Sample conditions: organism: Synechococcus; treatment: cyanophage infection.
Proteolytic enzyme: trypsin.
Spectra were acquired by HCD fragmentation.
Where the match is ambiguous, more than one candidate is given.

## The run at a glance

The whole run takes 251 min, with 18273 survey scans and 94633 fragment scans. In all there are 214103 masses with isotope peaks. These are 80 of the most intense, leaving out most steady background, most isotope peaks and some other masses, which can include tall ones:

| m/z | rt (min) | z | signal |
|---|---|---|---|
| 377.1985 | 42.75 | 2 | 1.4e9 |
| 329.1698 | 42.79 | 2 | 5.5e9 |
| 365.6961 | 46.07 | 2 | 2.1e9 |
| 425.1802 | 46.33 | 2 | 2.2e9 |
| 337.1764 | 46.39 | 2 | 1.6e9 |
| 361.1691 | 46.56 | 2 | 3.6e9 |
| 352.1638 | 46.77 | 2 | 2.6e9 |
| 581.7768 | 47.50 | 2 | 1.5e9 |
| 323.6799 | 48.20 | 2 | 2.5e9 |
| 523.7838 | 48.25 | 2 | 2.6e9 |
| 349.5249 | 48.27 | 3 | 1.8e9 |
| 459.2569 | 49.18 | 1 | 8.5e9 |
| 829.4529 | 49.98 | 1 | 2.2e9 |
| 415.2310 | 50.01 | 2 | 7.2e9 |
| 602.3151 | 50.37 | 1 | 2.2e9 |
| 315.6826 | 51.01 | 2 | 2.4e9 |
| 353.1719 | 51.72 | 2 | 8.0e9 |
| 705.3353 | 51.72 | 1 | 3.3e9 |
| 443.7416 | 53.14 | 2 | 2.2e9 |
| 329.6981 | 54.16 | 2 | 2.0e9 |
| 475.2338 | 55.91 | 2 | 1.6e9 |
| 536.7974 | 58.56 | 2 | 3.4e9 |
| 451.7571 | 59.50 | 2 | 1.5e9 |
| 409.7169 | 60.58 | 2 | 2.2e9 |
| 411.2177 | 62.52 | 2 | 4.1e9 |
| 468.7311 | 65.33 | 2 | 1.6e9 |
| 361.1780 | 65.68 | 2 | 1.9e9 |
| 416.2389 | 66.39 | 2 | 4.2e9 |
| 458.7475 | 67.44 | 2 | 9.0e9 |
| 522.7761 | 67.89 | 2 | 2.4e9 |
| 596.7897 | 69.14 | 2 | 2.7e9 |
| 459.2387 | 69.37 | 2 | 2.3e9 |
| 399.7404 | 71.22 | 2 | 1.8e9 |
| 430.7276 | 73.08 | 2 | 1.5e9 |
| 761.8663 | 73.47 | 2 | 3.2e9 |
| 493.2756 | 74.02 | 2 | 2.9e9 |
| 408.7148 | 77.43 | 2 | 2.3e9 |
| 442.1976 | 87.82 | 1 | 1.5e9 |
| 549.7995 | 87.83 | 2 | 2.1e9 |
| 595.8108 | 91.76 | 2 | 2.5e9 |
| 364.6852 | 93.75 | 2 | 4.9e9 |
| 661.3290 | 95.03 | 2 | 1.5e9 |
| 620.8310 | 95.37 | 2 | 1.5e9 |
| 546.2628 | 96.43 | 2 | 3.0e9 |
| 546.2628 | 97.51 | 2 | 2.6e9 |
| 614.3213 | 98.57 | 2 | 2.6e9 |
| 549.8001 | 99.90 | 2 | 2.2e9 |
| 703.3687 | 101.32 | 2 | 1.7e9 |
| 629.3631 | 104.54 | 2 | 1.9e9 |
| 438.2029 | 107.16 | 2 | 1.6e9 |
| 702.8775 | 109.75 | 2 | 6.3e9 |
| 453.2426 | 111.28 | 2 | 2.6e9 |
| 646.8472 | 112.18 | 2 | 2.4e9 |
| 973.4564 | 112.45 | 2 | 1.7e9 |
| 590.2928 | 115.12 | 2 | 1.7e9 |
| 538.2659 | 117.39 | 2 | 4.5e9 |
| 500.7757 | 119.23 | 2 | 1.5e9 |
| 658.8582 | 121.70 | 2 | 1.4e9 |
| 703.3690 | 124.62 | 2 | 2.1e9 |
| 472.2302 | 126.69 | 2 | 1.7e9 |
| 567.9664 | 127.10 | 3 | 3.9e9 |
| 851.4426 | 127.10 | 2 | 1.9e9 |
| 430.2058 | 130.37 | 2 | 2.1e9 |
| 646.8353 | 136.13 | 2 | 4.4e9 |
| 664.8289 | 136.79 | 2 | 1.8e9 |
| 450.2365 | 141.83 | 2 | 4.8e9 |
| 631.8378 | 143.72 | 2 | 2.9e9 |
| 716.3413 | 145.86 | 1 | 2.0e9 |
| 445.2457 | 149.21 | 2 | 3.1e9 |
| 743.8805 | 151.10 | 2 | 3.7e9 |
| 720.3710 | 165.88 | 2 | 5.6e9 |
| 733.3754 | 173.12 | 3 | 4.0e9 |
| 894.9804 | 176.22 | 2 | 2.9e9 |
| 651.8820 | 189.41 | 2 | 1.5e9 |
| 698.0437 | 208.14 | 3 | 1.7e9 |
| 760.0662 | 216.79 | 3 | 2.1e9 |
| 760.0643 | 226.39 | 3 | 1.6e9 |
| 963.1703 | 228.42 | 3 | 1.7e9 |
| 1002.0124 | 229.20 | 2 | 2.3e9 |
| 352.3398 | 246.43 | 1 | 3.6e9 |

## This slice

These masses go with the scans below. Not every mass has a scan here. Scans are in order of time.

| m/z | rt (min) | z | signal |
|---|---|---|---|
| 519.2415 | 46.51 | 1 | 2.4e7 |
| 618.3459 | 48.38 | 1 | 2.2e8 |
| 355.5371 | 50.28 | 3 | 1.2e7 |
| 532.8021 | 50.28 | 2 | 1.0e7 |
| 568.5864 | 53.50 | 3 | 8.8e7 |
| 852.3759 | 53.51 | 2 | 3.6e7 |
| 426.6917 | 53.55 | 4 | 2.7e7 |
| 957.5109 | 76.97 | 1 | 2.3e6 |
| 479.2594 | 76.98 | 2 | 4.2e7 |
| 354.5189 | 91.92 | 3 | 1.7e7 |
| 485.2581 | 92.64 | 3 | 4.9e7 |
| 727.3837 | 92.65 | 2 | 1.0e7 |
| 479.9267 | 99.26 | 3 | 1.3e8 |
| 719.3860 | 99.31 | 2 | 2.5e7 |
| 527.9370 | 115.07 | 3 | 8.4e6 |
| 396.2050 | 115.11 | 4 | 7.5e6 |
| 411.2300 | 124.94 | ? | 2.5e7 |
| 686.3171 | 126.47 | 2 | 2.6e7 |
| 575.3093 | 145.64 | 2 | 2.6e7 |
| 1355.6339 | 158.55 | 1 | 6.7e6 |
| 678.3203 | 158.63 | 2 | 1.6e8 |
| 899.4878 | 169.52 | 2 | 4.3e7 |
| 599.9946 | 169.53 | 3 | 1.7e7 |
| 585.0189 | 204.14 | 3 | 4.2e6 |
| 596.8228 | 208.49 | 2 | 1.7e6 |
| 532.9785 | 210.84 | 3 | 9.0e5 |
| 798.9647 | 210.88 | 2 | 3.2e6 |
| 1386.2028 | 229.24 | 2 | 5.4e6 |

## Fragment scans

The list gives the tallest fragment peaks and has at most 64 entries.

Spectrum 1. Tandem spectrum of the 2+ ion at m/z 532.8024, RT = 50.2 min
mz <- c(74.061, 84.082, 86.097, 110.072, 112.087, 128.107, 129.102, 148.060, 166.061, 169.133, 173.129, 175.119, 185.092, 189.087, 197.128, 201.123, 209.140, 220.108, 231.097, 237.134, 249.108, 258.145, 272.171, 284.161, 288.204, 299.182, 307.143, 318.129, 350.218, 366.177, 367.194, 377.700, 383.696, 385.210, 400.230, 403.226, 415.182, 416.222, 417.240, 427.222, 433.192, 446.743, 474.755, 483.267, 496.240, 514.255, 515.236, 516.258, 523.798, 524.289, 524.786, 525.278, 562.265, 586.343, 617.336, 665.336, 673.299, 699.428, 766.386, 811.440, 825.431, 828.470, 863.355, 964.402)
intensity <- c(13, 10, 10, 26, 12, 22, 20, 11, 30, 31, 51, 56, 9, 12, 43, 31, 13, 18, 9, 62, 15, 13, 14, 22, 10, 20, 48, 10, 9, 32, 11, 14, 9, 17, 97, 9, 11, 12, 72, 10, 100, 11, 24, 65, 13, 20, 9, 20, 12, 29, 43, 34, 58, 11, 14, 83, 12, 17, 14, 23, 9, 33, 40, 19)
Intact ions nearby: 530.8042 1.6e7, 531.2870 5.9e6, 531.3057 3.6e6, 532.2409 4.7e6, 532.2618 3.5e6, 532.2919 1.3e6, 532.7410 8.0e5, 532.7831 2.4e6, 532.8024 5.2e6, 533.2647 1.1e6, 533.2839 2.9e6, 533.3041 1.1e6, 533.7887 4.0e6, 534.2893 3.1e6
Putative IDs:
- VHELASRPR: 0.99
Explained peaks: imm. L/I = 86.097; imm. H = 110.072; imm. R-NH3 = 112.087; y1 = 175.119; a2 = 209.140; b2 = 237.134; y2 = 272.171; y6^2 = 350.218; b3 = 366.177; y8-NH3^2 = 474.755; y8^2 = 483.267; precursor-H2O^2 = 523.798; precursor-NH3^2 = 524.289; y5 = 586.343; y6 = 699.428; y7-NH3 = 811.440; y7 = 828.470

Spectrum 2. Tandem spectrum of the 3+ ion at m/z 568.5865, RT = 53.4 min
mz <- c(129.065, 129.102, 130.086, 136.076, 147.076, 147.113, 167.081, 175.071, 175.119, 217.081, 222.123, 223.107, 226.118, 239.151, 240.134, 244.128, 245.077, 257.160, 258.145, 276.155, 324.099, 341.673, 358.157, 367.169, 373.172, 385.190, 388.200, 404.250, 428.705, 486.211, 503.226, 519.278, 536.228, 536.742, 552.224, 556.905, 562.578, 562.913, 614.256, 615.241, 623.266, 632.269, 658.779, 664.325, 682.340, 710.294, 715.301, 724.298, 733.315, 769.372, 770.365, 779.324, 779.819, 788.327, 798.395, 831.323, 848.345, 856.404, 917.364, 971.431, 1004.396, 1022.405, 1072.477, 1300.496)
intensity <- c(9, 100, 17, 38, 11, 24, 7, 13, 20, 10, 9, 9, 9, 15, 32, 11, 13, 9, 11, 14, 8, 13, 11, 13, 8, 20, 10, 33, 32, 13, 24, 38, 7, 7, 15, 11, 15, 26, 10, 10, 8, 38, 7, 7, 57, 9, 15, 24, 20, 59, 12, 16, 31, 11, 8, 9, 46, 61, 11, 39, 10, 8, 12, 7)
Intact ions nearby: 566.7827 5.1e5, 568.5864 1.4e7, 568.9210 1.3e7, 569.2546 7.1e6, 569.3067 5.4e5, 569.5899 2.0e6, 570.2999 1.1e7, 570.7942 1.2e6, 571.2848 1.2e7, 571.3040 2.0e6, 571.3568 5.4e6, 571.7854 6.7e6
Putative IDs:
- KQMDETDSSYDKEK: 0.99
Explained peaks: y1-H2O = 129.102; y1-NH3 = 130.086; imm. Y = 136.076; internal-SS-CO = 147.076; y1 = 147.113; internal-SS = 175.071; internal-TD = 217.081; b2-H2O = 239.151; b2-NH3 = 240.134; internal-DK = 244.128; internal-DE = 245.077; b2 = 257.160; y2-H2O = 258.145; y2 = 276.155; y5^2 = 341.673; b6-H2O^2 = 358.157; internal-DKE = 373.172; y6^2 = 385.190; b3 = 388.200; y3 = 404.250; y7^2 = 428.705; b4 = 503.226; y4 = 519.278; y9^2 = 536.742; precursor-H2O^3 = 562.578; precursor-NH3^3 = 562.913; b5-H2O = 614.256; b5-NH3 = 615.241; b5 = 632.269; y11^2 = 658.779; y5-H2O = 664.325; y5 = 682.340; b6-H2O = 715.301; y12^2 = 724.298; b6 = 733.315; y6 = 769.372; b13^2 = 779.324; y13-NH3^2 = 779.819; y13^2 = 788.327; b7-NH3 = 831.323; b7 = 848.345; y7 = 856.404; b8-H2O = 917.364; y8 = 971.431; b9-H2O = 1004.396; b9 = 1022.405; y9 = 1072.477; b11 = 1300.496

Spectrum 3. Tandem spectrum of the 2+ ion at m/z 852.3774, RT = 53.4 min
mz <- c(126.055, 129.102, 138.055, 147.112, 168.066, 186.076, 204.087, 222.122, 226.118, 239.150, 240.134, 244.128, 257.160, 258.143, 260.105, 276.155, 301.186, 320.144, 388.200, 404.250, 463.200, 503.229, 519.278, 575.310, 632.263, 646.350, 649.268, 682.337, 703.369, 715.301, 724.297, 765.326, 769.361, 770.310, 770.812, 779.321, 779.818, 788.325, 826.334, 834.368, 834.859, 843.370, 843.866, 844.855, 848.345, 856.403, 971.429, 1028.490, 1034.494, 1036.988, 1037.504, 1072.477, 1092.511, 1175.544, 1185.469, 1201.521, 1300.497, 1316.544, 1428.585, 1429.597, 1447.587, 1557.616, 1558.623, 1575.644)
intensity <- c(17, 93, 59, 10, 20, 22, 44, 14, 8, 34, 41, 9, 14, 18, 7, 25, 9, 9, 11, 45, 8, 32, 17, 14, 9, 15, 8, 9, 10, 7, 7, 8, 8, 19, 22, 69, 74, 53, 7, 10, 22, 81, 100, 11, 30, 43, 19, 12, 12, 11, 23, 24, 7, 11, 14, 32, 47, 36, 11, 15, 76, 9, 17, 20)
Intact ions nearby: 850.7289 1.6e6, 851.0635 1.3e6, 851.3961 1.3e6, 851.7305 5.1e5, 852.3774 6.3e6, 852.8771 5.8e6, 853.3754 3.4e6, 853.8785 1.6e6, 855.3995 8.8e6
The same neutral mass as scan 2, at another charge and at about the same time. Recurring here: scan 2's y3, y4, y5, y7, y8, y9, y12^2 and y13^2.
Putative IDs:
- KQMDETDSSYDKEK: 0.99
Explained peaks: y1-H2O = 129.102; y1 = 147.112; b2-H2O = 239.150; b2-NH3 = 240.134; internal-DK = 244.128; b2 = 257.160; y2-H2O = 258.143; internal-QM = 260.105; y2 = 276.155; b3 = 388.200; y3 = 404.250; b4 = 503.229; y4 = 519.278; y5 = 682.337; b6-H2O = 715.301; y12^2 = 724.297; b13-H2O^2 = 770.310; b13-NH3^2 = 770.812; b13^2 = 779.321; y13-NH3^2 = 779.818; y13^2 = 788.325; precursor-H2O^2 = 843.370; precursor-NH3^2 = 843.866; b7 = 848.345; y7 = 856.403; y8 = 971.429; y9 = 1072.477; b10 = 1185.469; y10 = 1201.521; b11 = 1300.497; y11 = 1316.544; b12 = 1428.585; b12+i = 1429.597; y12 = 1447.587; y13-NH3 = 1558.623; y13 = 1575.644

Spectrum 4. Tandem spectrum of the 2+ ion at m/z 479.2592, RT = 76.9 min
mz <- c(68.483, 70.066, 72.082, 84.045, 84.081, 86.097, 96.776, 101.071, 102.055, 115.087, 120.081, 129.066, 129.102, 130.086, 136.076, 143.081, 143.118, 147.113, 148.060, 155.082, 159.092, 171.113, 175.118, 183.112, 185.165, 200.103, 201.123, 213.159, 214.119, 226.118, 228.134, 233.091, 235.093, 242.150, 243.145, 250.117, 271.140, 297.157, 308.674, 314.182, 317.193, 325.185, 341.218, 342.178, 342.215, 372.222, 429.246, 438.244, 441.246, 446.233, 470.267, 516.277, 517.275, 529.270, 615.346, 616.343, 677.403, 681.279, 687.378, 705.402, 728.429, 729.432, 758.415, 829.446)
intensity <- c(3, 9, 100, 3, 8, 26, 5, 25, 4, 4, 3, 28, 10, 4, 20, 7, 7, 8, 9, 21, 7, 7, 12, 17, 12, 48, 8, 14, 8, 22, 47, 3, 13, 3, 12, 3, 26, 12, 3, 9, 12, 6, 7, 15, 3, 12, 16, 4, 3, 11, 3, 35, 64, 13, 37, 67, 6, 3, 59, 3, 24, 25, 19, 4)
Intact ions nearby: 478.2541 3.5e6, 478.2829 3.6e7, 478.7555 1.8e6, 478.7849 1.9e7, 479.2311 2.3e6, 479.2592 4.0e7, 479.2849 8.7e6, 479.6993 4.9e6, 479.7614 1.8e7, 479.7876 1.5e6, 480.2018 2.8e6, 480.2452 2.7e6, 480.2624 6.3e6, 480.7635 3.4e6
Putative IDs:
- AQAAVAEAAR: 0.99
Explained peaks: imm. V = 72.082; imm. E-H2O = 84.045; imm. Q = 101.071; imm. E = 102.055; internal-AA-CO = 115.087; internal-AA = 143.081; internal-AV-CO = 143.118; internal-AV = 171.113; y1 = 175.118; b2 = 200.103; internal-AAV = 242.150; a3 = 243.145; b3 = 271.140; y6^2 = 308.674; a4 = 314.182; y3 = 317.193; b4 = 342.178; b5 = 441.246; y4 = 446.233; y5 = 517.275; y6 = 616.343; y7 = 687.378; y8 = 758.415

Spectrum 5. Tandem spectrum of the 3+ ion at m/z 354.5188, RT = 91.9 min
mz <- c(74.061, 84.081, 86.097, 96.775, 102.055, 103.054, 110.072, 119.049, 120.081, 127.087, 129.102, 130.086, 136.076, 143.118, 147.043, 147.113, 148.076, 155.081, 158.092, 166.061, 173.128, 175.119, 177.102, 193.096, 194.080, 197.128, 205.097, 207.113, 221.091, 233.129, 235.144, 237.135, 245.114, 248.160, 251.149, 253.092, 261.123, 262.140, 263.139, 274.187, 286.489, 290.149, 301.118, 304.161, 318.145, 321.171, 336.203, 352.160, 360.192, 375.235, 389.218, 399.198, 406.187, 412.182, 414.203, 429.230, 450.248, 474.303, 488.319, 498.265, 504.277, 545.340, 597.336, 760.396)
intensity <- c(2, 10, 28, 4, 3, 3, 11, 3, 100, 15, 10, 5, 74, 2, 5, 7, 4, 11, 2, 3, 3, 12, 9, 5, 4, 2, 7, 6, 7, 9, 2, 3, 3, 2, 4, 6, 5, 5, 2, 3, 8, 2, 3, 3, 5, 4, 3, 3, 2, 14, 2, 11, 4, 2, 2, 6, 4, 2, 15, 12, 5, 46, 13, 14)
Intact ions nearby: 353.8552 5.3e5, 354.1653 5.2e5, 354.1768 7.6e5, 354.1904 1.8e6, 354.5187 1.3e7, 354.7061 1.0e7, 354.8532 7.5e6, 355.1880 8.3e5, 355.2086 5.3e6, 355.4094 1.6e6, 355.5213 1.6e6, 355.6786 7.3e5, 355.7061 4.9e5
Putative IDs:
- FGPYVVHDK: 0.99
Explained peaks: y1^2 = 74.061; imm. K-NH3 = 84.081; imm. H = 110.072; imm. F = 120.081; internal-GP-CO = 127.087; y1-H2O = 129.102; y1-NH3 = 130.086; imm. Y = 136.076; y1 = 147.113; internal-GP = 155.081; a2 = 177.102; b2 = 205.097; internal-PY-CO = 233.129; internal-YV-CO = 235.144; internal-VH = 237.135; y2-NH3 = 245.114; internal-HD = 253.092; internal-PY = 261.123; y2 = 262.140; internal-YV = 263.139; y7^3 = 286.489; internal-GPY = 318.145; internal-VVH = 336.203; internal-VHD = 352.160; internal-PYV = 360.192; y3 = 399.198; y7^2 = 429.230; y4 = 498.265; y5 = 597.336; y6 = 760.396

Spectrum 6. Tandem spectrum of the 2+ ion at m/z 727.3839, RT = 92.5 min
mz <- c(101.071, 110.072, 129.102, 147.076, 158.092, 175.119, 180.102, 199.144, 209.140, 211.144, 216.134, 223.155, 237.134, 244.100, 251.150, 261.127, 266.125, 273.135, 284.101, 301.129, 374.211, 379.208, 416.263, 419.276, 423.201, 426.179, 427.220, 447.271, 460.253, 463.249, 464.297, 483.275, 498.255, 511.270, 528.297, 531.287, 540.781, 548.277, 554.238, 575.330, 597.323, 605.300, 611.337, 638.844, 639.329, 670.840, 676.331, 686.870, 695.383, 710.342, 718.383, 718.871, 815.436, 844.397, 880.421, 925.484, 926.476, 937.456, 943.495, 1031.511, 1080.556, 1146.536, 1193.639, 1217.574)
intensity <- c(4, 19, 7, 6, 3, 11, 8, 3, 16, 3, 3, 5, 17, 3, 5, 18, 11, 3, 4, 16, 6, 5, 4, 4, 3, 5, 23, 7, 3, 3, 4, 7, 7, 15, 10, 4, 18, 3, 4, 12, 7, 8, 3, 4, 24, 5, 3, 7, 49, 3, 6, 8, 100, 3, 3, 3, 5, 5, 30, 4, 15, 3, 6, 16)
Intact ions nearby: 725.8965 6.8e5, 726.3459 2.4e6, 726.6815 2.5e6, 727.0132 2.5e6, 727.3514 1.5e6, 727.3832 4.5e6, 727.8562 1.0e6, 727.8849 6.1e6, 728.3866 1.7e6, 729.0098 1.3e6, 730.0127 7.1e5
Putative IDs:
- IM(ox)IHQPLGGTSQR: 0.99
Explained peaks: imm. Q = 101.071; imm. H = 110.072; y1-NH3 = 158.092; y1 = 175.119; internal-PL = 211.144; internal-IH-CO = 223.155; internal-IH = 251.150; b2 = 261.127; internal-HQ = 266.125; b3 = 374.211; internal-IHQ = 379.208; b4-CH4SO = 447.271; y9-H2O^2 = 463.249; a4 = 483.275; b4 = 511.270; y10^2 = 540.781; y5 = 548.277; b5-CH4SO = 575.330; y11^2 = 597.323; y6 = 605.300; a5 = 611.337; y12-CH4SO^2 = 638.844; b5 = 639.329; y12^2 = 670.840; precursor-CH4SO^2 = 695.383; y7 = 718.383; precursor-NH3^2 = 718.871; y8 = 815.436; y9-H2O = 925.484; y9-NH3 = 926.476; y9 = 943.495; y10 = 1080.556; y11 = 1193.639

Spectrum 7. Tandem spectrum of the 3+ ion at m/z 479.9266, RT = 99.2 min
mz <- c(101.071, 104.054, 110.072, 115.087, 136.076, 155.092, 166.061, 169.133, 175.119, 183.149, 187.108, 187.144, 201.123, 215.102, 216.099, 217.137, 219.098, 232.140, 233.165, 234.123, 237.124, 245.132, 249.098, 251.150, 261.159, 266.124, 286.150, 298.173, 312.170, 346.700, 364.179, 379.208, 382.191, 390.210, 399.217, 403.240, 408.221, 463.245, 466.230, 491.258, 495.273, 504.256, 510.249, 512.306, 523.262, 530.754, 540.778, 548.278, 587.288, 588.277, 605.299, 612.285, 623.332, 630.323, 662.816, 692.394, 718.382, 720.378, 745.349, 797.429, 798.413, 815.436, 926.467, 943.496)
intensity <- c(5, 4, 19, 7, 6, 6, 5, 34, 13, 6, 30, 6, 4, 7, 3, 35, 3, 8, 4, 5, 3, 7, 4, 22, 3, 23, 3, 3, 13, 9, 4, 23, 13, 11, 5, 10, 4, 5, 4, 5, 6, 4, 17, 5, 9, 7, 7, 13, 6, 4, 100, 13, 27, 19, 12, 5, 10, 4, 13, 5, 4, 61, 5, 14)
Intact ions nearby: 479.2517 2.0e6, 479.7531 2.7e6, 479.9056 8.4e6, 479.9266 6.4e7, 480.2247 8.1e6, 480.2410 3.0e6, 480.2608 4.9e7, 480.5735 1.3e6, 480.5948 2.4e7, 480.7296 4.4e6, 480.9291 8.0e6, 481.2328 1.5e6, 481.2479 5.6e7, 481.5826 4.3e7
Relative to scan 6, the neutral mass is about 16.00 Da lighter. The peaks in common include scan 6's y1, y5, y6, y7, y8, y9 and y10^2. Shifted by that mass: scan 6's b2 to 245.132, b4 to 495.273, b5 to 623.332.
Putative IDs:
- IMIHQPLGGTSQR: 0.99
Explained peaks: imm. Q = 101.071; imm. M = 104.054; imm. H = 110.072; y1 = 175.119; internal-SQ = 216.099; a2 = 217.137; y4-H2O^2 = 237.124; b2 = 245.132; internal-IH = 251.150; internal-HQ = 266.124; y2-NH3 = 286.150; b5^2 = 312.170; internal-IHQ = 379.208; internal-MIH = 382.191; y3 = 390.210; y8-H2O^2 = 399.217; y8^2 = 408.221; y9-H2O^2 = 463.245; y4 = 491.258; b4 = 495.273; internal-MIHQ = 510.249; y10^2 = 540.778; y5 = 548.278; y6-H2O = 587.288; y6-NH3 = 588.277; y6 = 605.299; b5 = 623.332; a6 = 692.394; y7 = 718.382; b6 = 720.378; y8-H2O = 797.429; y8-NH3 = 798.413; y8 = 815.436; y9-NH3 = 926.467; y9 = 943.496

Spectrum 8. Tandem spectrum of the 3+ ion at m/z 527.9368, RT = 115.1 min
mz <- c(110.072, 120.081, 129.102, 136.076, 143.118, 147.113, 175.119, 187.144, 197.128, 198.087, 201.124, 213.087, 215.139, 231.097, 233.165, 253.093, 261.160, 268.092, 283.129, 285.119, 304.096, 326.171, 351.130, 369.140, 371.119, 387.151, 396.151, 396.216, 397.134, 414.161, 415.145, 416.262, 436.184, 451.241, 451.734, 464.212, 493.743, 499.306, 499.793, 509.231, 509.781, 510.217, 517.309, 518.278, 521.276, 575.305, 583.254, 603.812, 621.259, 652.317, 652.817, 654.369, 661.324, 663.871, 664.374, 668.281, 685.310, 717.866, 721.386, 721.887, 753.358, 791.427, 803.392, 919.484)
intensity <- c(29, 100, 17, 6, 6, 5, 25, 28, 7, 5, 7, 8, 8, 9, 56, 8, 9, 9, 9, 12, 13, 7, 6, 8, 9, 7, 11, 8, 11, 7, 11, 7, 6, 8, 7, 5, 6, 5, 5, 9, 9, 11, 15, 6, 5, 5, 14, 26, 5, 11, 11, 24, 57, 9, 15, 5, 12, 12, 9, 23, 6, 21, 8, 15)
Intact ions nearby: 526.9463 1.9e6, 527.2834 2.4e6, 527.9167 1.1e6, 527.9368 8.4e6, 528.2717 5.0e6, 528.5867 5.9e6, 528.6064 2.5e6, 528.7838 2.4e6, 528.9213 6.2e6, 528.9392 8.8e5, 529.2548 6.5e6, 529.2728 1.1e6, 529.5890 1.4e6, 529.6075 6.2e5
Putative IDs:
- FIDGMVQHHTGALR: 0.99
Explained peaks: imm. H = 110.072; imm. F = 120.081; y1 = 175.119; a2 = 233.165; b2 = 261.160; internal-DGM = 304.096; y7^2 = 396.216; y4 = 416.262; y8-H2O^2 = 451.241; y8-NH3^2 = 451.734; y9^2 = 509.781; y5 = 517.309; y10^2 = 575.305; y11^2 = 603.812; y12-H2O^2 = 652.317; y12-NH3^2 = 652.817; y6 = 654.369; y12^2 = 661.324; y13^2 = 717.866; y7 = 791.427; y8 = 919.484

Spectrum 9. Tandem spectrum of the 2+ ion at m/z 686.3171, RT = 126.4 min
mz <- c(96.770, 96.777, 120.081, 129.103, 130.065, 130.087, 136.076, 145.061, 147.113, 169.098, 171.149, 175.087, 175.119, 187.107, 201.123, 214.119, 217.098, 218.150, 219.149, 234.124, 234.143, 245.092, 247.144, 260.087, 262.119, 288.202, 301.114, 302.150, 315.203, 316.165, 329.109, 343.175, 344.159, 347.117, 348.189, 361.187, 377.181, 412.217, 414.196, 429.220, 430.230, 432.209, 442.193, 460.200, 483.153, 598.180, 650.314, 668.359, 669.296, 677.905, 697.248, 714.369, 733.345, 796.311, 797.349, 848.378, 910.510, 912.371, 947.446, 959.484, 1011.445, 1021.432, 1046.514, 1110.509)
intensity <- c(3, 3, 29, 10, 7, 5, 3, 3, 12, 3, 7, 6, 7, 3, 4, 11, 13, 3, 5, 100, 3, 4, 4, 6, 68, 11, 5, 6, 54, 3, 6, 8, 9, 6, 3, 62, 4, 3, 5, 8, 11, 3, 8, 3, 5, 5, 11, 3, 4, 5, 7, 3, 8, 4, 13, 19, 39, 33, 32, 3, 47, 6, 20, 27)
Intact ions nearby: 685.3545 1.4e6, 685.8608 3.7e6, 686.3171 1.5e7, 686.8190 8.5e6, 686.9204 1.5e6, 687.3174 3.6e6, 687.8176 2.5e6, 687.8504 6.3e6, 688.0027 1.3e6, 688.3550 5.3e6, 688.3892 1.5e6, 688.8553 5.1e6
Putative IDs:
- NFVVDM(ox)GFDPSK: 0.99
Explained peaks: imm. F = 120.081; y1-H2O = 129.103; y1-NH3 = 130.087; y1 = 147.113; internal-FV-CO = 219.149; a2 = 234.124; y2 = 234.143; b2-NH3 = 245.092; internal-FV = 247.144; b2 = 262.119; b3-H2O = 343.175; b3-NH3 = 344.159; b3 = 361.187; y6 = 650.314; y7 = 797.349; y8-CH4SO = 848.378; y8 = 912.371; y9-CH4SO = 947.446; y9 = 1011.445; y10-CH4SO = 1046.514; y10 = 1110.509

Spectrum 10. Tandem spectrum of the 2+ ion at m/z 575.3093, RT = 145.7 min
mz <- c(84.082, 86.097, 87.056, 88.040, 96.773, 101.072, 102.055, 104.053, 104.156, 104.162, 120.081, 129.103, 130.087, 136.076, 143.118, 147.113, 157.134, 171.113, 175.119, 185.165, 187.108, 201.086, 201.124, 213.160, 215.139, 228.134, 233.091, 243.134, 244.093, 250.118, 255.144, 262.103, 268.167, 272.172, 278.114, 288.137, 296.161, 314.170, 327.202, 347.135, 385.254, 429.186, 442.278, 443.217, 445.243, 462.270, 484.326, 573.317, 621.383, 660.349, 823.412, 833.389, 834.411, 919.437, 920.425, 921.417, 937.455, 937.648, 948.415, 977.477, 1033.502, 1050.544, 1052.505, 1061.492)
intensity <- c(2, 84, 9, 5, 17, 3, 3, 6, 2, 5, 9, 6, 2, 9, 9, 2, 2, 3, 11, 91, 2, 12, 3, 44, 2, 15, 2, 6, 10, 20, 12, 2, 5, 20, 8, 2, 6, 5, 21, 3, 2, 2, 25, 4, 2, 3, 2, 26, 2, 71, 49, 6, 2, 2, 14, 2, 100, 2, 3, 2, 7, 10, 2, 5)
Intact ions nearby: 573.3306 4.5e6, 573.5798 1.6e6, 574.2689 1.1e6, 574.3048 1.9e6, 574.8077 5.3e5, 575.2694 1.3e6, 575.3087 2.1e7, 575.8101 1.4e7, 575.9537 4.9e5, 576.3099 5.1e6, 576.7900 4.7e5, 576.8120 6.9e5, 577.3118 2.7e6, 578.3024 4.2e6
Putative IDs:
- VLNYSMGLPR: 0.99
Explained peaks: imm. L/I = 86.097; imm. N = 87.056; imm. M = 104.053; imm. Y = 136.076; internal-GL-CO = 143.118; internal-GL = 171.113; y1 = 175.119; a2 = 185.165; b2 = 213.160; internal-LN = 228.134; internal-NY-CO = 250.118; y2-NH3 = 255.144; internal-GLP = 268.167; y2 = 272.172; internal-NY = 278.114; b3 = 327.202; y3 = 385.254; y4 = 442.278; y5 = 573.317; y6 = 660.349; y7 = 823.412; y8-H2O = 919.437; y8-NH3 = 920.425; y8 = 937.455; y9 = 1050.544

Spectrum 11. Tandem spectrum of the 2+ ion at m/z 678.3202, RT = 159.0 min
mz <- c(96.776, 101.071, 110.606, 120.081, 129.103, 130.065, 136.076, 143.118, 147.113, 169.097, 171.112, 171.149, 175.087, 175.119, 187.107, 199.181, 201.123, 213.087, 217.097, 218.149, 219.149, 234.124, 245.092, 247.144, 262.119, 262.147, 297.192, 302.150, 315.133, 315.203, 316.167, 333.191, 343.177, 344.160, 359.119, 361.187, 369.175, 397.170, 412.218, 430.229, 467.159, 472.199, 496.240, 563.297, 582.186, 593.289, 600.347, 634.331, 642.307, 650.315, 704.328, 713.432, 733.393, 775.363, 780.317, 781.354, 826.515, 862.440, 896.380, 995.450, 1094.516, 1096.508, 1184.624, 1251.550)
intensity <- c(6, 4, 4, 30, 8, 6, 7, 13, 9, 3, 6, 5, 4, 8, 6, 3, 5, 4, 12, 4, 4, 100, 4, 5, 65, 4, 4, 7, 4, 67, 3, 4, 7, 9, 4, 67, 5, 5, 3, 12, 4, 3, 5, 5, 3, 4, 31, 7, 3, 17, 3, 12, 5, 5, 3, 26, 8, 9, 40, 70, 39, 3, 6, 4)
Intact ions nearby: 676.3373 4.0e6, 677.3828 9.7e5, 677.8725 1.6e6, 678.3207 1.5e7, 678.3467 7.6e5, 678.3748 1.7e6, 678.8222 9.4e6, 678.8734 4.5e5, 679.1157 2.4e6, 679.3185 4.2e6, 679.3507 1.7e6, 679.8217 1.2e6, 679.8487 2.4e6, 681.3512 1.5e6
Compared with scan 9, the neutral mass is about 15.99 Da lighter. The peaks in common include scan 9's b2, b3, y1 and y6. Shifted by that mass: that scan's y7 to 781.354, y8 to 896.380, y9 to 995.450, y10 to 1094.516.
Putative IDs:
- NFVVDMGFDPSK: 0.99
Explained peaks: imm. F = 120.081; y1-H2O = 129.103; y1 = 147.113; internal-DP = 213.087; internal-FV-CO = 219.149; a2 = 234.124; b2-NH3 = 245.092; internal-FV = 247.144; b2 = 262.119; a3 = 333.191; b3-H2O = 343.177; b3-NH3 = 344.160; b3 = 361.187; y5 = 593.289; y6 = 650.315; y7 = 781.354; y8 = 896.380; y9 = 995.450; y10 = 1094.516

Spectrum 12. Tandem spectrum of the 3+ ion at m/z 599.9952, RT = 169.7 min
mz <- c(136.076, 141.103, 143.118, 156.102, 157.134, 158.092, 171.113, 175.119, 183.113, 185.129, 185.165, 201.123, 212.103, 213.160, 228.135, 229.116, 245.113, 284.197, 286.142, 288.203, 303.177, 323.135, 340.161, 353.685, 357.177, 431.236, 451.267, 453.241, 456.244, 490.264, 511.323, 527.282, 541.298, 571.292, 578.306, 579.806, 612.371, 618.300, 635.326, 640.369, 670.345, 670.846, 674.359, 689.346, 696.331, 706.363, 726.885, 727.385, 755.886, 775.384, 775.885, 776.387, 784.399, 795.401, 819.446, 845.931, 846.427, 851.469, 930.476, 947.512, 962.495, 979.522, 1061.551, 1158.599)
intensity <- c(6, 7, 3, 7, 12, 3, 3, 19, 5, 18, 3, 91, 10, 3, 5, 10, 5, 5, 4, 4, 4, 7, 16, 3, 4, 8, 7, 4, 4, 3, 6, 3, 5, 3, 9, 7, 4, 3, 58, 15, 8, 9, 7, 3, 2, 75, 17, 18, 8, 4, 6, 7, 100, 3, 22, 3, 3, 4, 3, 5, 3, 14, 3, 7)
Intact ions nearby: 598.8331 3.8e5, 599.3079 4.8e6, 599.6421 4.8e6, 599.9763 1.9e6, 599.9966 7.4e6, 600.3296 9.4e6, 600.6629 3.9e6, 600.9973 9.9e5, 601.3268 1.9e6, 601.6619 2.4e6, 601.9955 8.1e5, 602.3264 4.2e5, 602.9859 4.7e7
Putative IDs:
- LAVGGLEPNQLAGFQQR: 0.99
Explained peaks: internal-AV-CO = 143.118; a2 = 157.134; y1-NH3 = 158.092; internal-AV = 171.113; y1 = 175.119; b2 = 185.129; internal-PN = 212.103; internal-AVG = 228.135; b3 = 284.197; y2 = 303.177; internal-PNQ = 340.161; y6^2 = 353.685; internal-GGLE = 357.177; y3 = 431.236; b6 = 511.323; y10-NH3^2 = 571.292; y4 = 578.306; y10^2 = 579.806; a7 = 612.371; y5-NH3 = 618.300; y5 = 635.326; b7 = 640.369; y6 = 706.363; y7 = 819.446; b9 = 851.469; y8-NH3 = 930.476; y8 = 947.512; b10-NH3 = 962.495; b10 = 979.522; y9 = 1061.551; y10 = 1158.599

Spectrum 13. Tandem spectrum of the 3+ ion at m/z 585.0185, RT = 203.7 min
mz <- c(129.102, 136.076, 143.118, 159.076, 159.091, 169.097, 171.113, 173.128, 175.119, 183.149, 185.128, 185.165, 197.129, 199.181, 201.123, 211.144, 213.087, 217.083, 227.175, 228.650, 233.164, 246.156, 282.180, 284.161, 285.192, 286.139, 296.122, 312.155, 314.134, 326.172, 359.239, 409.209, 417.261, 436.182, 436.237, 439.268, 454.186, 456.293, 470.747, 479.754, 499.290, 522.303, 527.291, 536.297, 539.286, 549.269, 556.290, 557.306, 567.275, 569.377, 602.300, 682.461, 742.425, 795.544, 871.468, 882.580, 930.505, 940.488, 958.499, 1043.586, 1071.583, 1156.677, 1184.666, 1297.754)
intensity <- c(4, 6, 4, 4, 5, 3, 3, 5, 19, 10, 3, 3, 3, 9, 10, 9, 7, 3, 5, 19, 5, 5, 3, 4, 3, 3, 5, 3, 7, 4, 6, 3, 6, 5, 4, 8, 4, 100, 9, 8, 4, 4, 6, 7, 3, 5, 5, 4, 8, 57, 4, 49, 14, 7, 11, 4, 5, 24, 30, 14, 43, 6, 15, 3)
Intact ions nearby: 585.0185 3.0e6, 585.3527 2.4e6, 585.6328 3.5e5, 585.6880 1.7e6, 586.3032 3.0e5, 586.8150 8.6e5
Putative IDs:
- IFLLPESQLE(me)LPLAR: 0.15
- IFLLPE(me)SQLELPLAR: 0.15
- something unlisted: 0.70
These differ only in where the modification sits.
Explained peaks for the first candidate: y1 = 175.119; y4^2 = 228.650; a2 = 233.164; y2 = 246.156; internal-PLA = 282.180; y5^2 = 285.192; internal-PES-H2O = 296.122; internal-PES = 314.134; y3 = 359.239; y4-NH3 = 439.268; y4 = 456.293; y5 = 569.377; b10 = 1184.666

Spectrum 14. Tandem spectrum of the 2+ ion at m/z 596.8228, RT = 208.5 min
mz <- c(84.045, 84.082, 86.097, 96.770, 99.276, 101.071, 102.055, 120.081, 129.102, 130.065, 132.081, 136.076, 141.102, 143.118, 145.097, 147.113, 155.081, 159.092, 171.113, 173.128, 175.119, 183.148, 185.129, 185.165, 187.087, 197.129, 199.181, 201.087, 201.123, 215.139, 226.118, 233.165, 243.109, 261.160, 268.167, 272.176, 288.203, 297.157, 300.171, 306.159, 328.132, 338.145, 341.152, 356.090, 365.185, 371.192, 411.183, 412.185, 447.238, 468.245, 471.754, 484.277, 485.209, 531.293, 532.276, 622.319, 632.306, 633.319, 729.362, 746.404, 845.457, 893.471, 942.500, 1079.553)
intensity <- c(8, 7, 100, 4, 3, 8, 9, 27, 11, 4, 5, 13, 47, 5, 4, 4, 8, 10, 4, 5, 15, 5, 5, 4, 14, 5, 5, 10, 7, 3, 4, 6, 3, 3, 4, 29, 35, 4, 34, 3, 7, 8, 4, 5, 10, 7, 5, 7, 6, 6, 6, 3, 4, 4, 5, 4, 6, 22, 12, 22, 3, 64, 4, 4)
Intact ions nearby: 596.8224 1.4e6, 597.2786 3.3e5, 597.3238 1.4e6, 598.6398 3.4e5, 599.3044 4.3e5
Putative IDs:
- LWFLTEDIR: 0.99
Explained peaks: imm. E-H2O = 84.045; imm. L/I = 86.097; imm. E = 102.055; imm. F = 120.081; imm. W = 159.092; y1 = 175.119; internal-LT-H2O = 197.129; internal-LT = 215.139; internal-FL-CO = 233.165; internal-FL = 261.160; a2 = 272.176; y2 = 288.203; b2 = 300.171; b3 = 447.238; y4 = 532.276; y5 = 633.319; y6 = 746.404; y7 = 893.471; y8 = 1079.553

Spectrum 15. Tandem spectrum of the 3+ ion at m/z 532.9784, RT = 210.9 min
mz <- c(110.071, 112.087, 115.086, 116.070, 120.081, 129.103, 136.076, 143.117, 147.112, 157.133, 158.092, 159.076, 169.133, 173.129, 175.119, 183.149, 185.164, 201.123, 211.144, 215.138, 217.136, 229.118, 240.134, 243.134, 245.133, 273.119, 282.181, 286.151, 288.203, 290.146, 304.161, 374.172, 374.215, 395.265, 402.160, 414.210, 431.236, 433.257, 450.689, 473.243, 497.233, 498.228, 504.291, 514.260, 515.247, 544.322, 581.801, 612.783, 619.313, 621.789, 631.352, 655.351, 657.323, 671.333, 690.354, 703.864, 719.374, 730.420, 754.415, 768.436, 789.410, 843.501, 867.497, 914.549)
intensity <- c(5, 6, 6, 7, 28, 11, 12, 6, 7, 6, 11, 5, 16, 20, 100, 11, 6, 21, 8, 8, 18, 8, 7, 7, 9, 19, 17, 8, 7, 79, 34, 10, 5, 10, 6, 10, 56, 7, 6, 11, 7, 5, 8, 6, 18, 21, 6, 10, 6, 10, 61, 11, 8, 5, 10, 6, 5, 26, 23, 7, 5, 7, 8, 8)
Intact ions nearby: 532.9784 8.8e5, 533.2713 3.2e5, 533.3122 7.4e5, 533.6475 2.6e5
Putative IDs:
- LMEVPIAIVSLGAQR: 0.99
Explained peaks: imm. R-NH3 = 112.087; y1-NH3 = 158.092; internal-SL-CO = 173.129; y1 = 175.119; internal-PI-CO = 183.149; internal-SL = 201.123; internal-PI = 211.144; a2 = 217.136; internal-EV = 229.118; b2 = 245.133; internal-PIA = 282.181; y2-NH3 = 286.151; b3 = 374.172; y3 = 374.215; internal-PIAI = 395.265; y4-NH3 = 414.210; y4 = 431.236; b4 = 473.243; y5 = 544.322; y6 = 631.352; y7 = 730.420; b7 = 754.415; y8 = 843.501; b8 = 867.497; y9 = 914.549

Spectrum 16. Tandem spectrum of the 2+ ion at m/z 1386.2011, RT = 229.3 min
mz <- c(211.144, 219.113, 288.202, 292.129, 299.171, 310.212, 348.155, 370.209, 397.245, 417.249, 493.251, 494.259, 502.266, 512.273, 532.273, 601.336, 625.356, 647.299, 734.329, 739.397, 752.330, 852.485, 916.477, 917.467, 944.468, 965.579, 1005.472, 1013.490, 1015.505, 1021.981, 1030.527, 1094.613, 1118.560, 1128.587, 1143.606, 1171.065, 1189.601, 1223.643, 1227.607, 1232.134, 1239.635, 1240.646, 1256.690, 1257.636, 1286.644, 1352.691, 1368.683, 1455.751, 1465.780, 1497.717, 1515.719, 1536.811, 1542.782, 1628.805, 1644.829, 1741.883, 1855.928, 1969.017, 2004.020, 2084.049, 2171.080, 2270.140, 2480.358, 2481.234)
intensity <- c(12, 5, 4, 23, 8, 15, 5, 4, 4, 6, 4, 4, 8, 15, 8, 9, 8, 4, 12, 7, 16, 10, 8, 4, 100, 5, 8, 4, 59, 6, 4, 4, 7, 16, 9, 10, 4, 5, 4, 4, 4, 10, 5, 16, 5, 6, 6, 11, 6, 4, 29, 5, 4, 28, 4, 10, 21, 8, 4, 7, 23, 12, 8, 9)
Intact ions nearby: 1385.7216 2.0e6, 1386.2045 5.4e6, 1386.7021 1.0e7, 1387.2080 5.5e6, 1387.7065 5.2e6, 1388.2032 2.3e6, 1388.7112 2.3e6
Putative IDs: none found

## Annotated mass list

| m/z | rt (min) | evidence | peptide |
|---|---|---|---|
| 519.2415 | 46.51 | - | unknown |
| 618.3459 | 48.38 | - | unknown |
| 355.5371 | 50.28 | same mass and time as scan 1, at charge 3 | VHELASRPR |
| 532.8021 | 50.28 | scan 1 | VHELASRPR |
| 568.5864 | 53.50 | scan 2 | KQMDETDSSYDKEK |
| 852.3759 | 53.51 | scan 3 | KQMDETDSSYDKEK |
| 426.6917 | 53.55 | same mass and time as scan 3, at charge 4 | KQMDETDSSYDKEK |
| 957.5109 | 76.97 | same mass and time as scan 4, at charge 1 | AQAAVAEAAR |
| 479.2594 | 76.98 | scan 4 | AQAAVAEAAR |
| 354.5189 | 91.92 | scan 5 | FGPYVVHDK |
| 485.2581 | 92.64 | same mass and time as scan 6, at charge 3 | IM(ox)IHQPLGGTSQR |
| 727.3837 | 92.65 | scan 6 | IM(ox)IHQPLGGTSQR |
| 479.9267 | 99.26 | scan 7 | IMIHQPLGGTSQR |
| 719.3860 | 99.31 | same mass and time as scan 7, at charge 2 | IMIHQPLGGTSQR |
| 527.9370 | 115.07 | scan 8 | FIDGMVQHHTGALR |
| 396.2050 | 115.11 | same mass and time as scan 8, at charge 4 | FIDGMVQHHTGALR |
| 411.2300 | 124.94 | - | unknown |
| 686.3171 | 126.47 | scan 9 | NFVVDM(ox)GFDPSK |
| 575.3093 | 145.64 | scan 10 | VLNYSMGLPR |
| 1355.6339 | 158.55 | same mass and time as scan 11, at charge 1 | NFVVDMGFDPSK |
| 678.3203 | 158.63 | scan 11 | NFVVDMGFDPSK |
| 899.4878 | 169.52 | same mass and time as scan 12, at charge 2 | LAVGGLEPNQLAGFQQR |
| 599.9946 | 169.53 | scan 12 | LAVGGLEPNQLAGFQQR |
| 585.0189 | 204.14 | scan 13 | IFLLPESQLE(me)LPLAR (only a guess) |
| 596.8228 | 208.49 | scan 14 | LWFLTEDIR |
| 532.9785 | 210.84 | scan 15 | LMEVPIAIVSLGAQR |
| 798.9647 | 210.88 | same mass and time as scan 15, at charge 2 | LMEVPIAIVSLGAQR |
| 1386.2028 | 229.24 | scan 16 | unknown |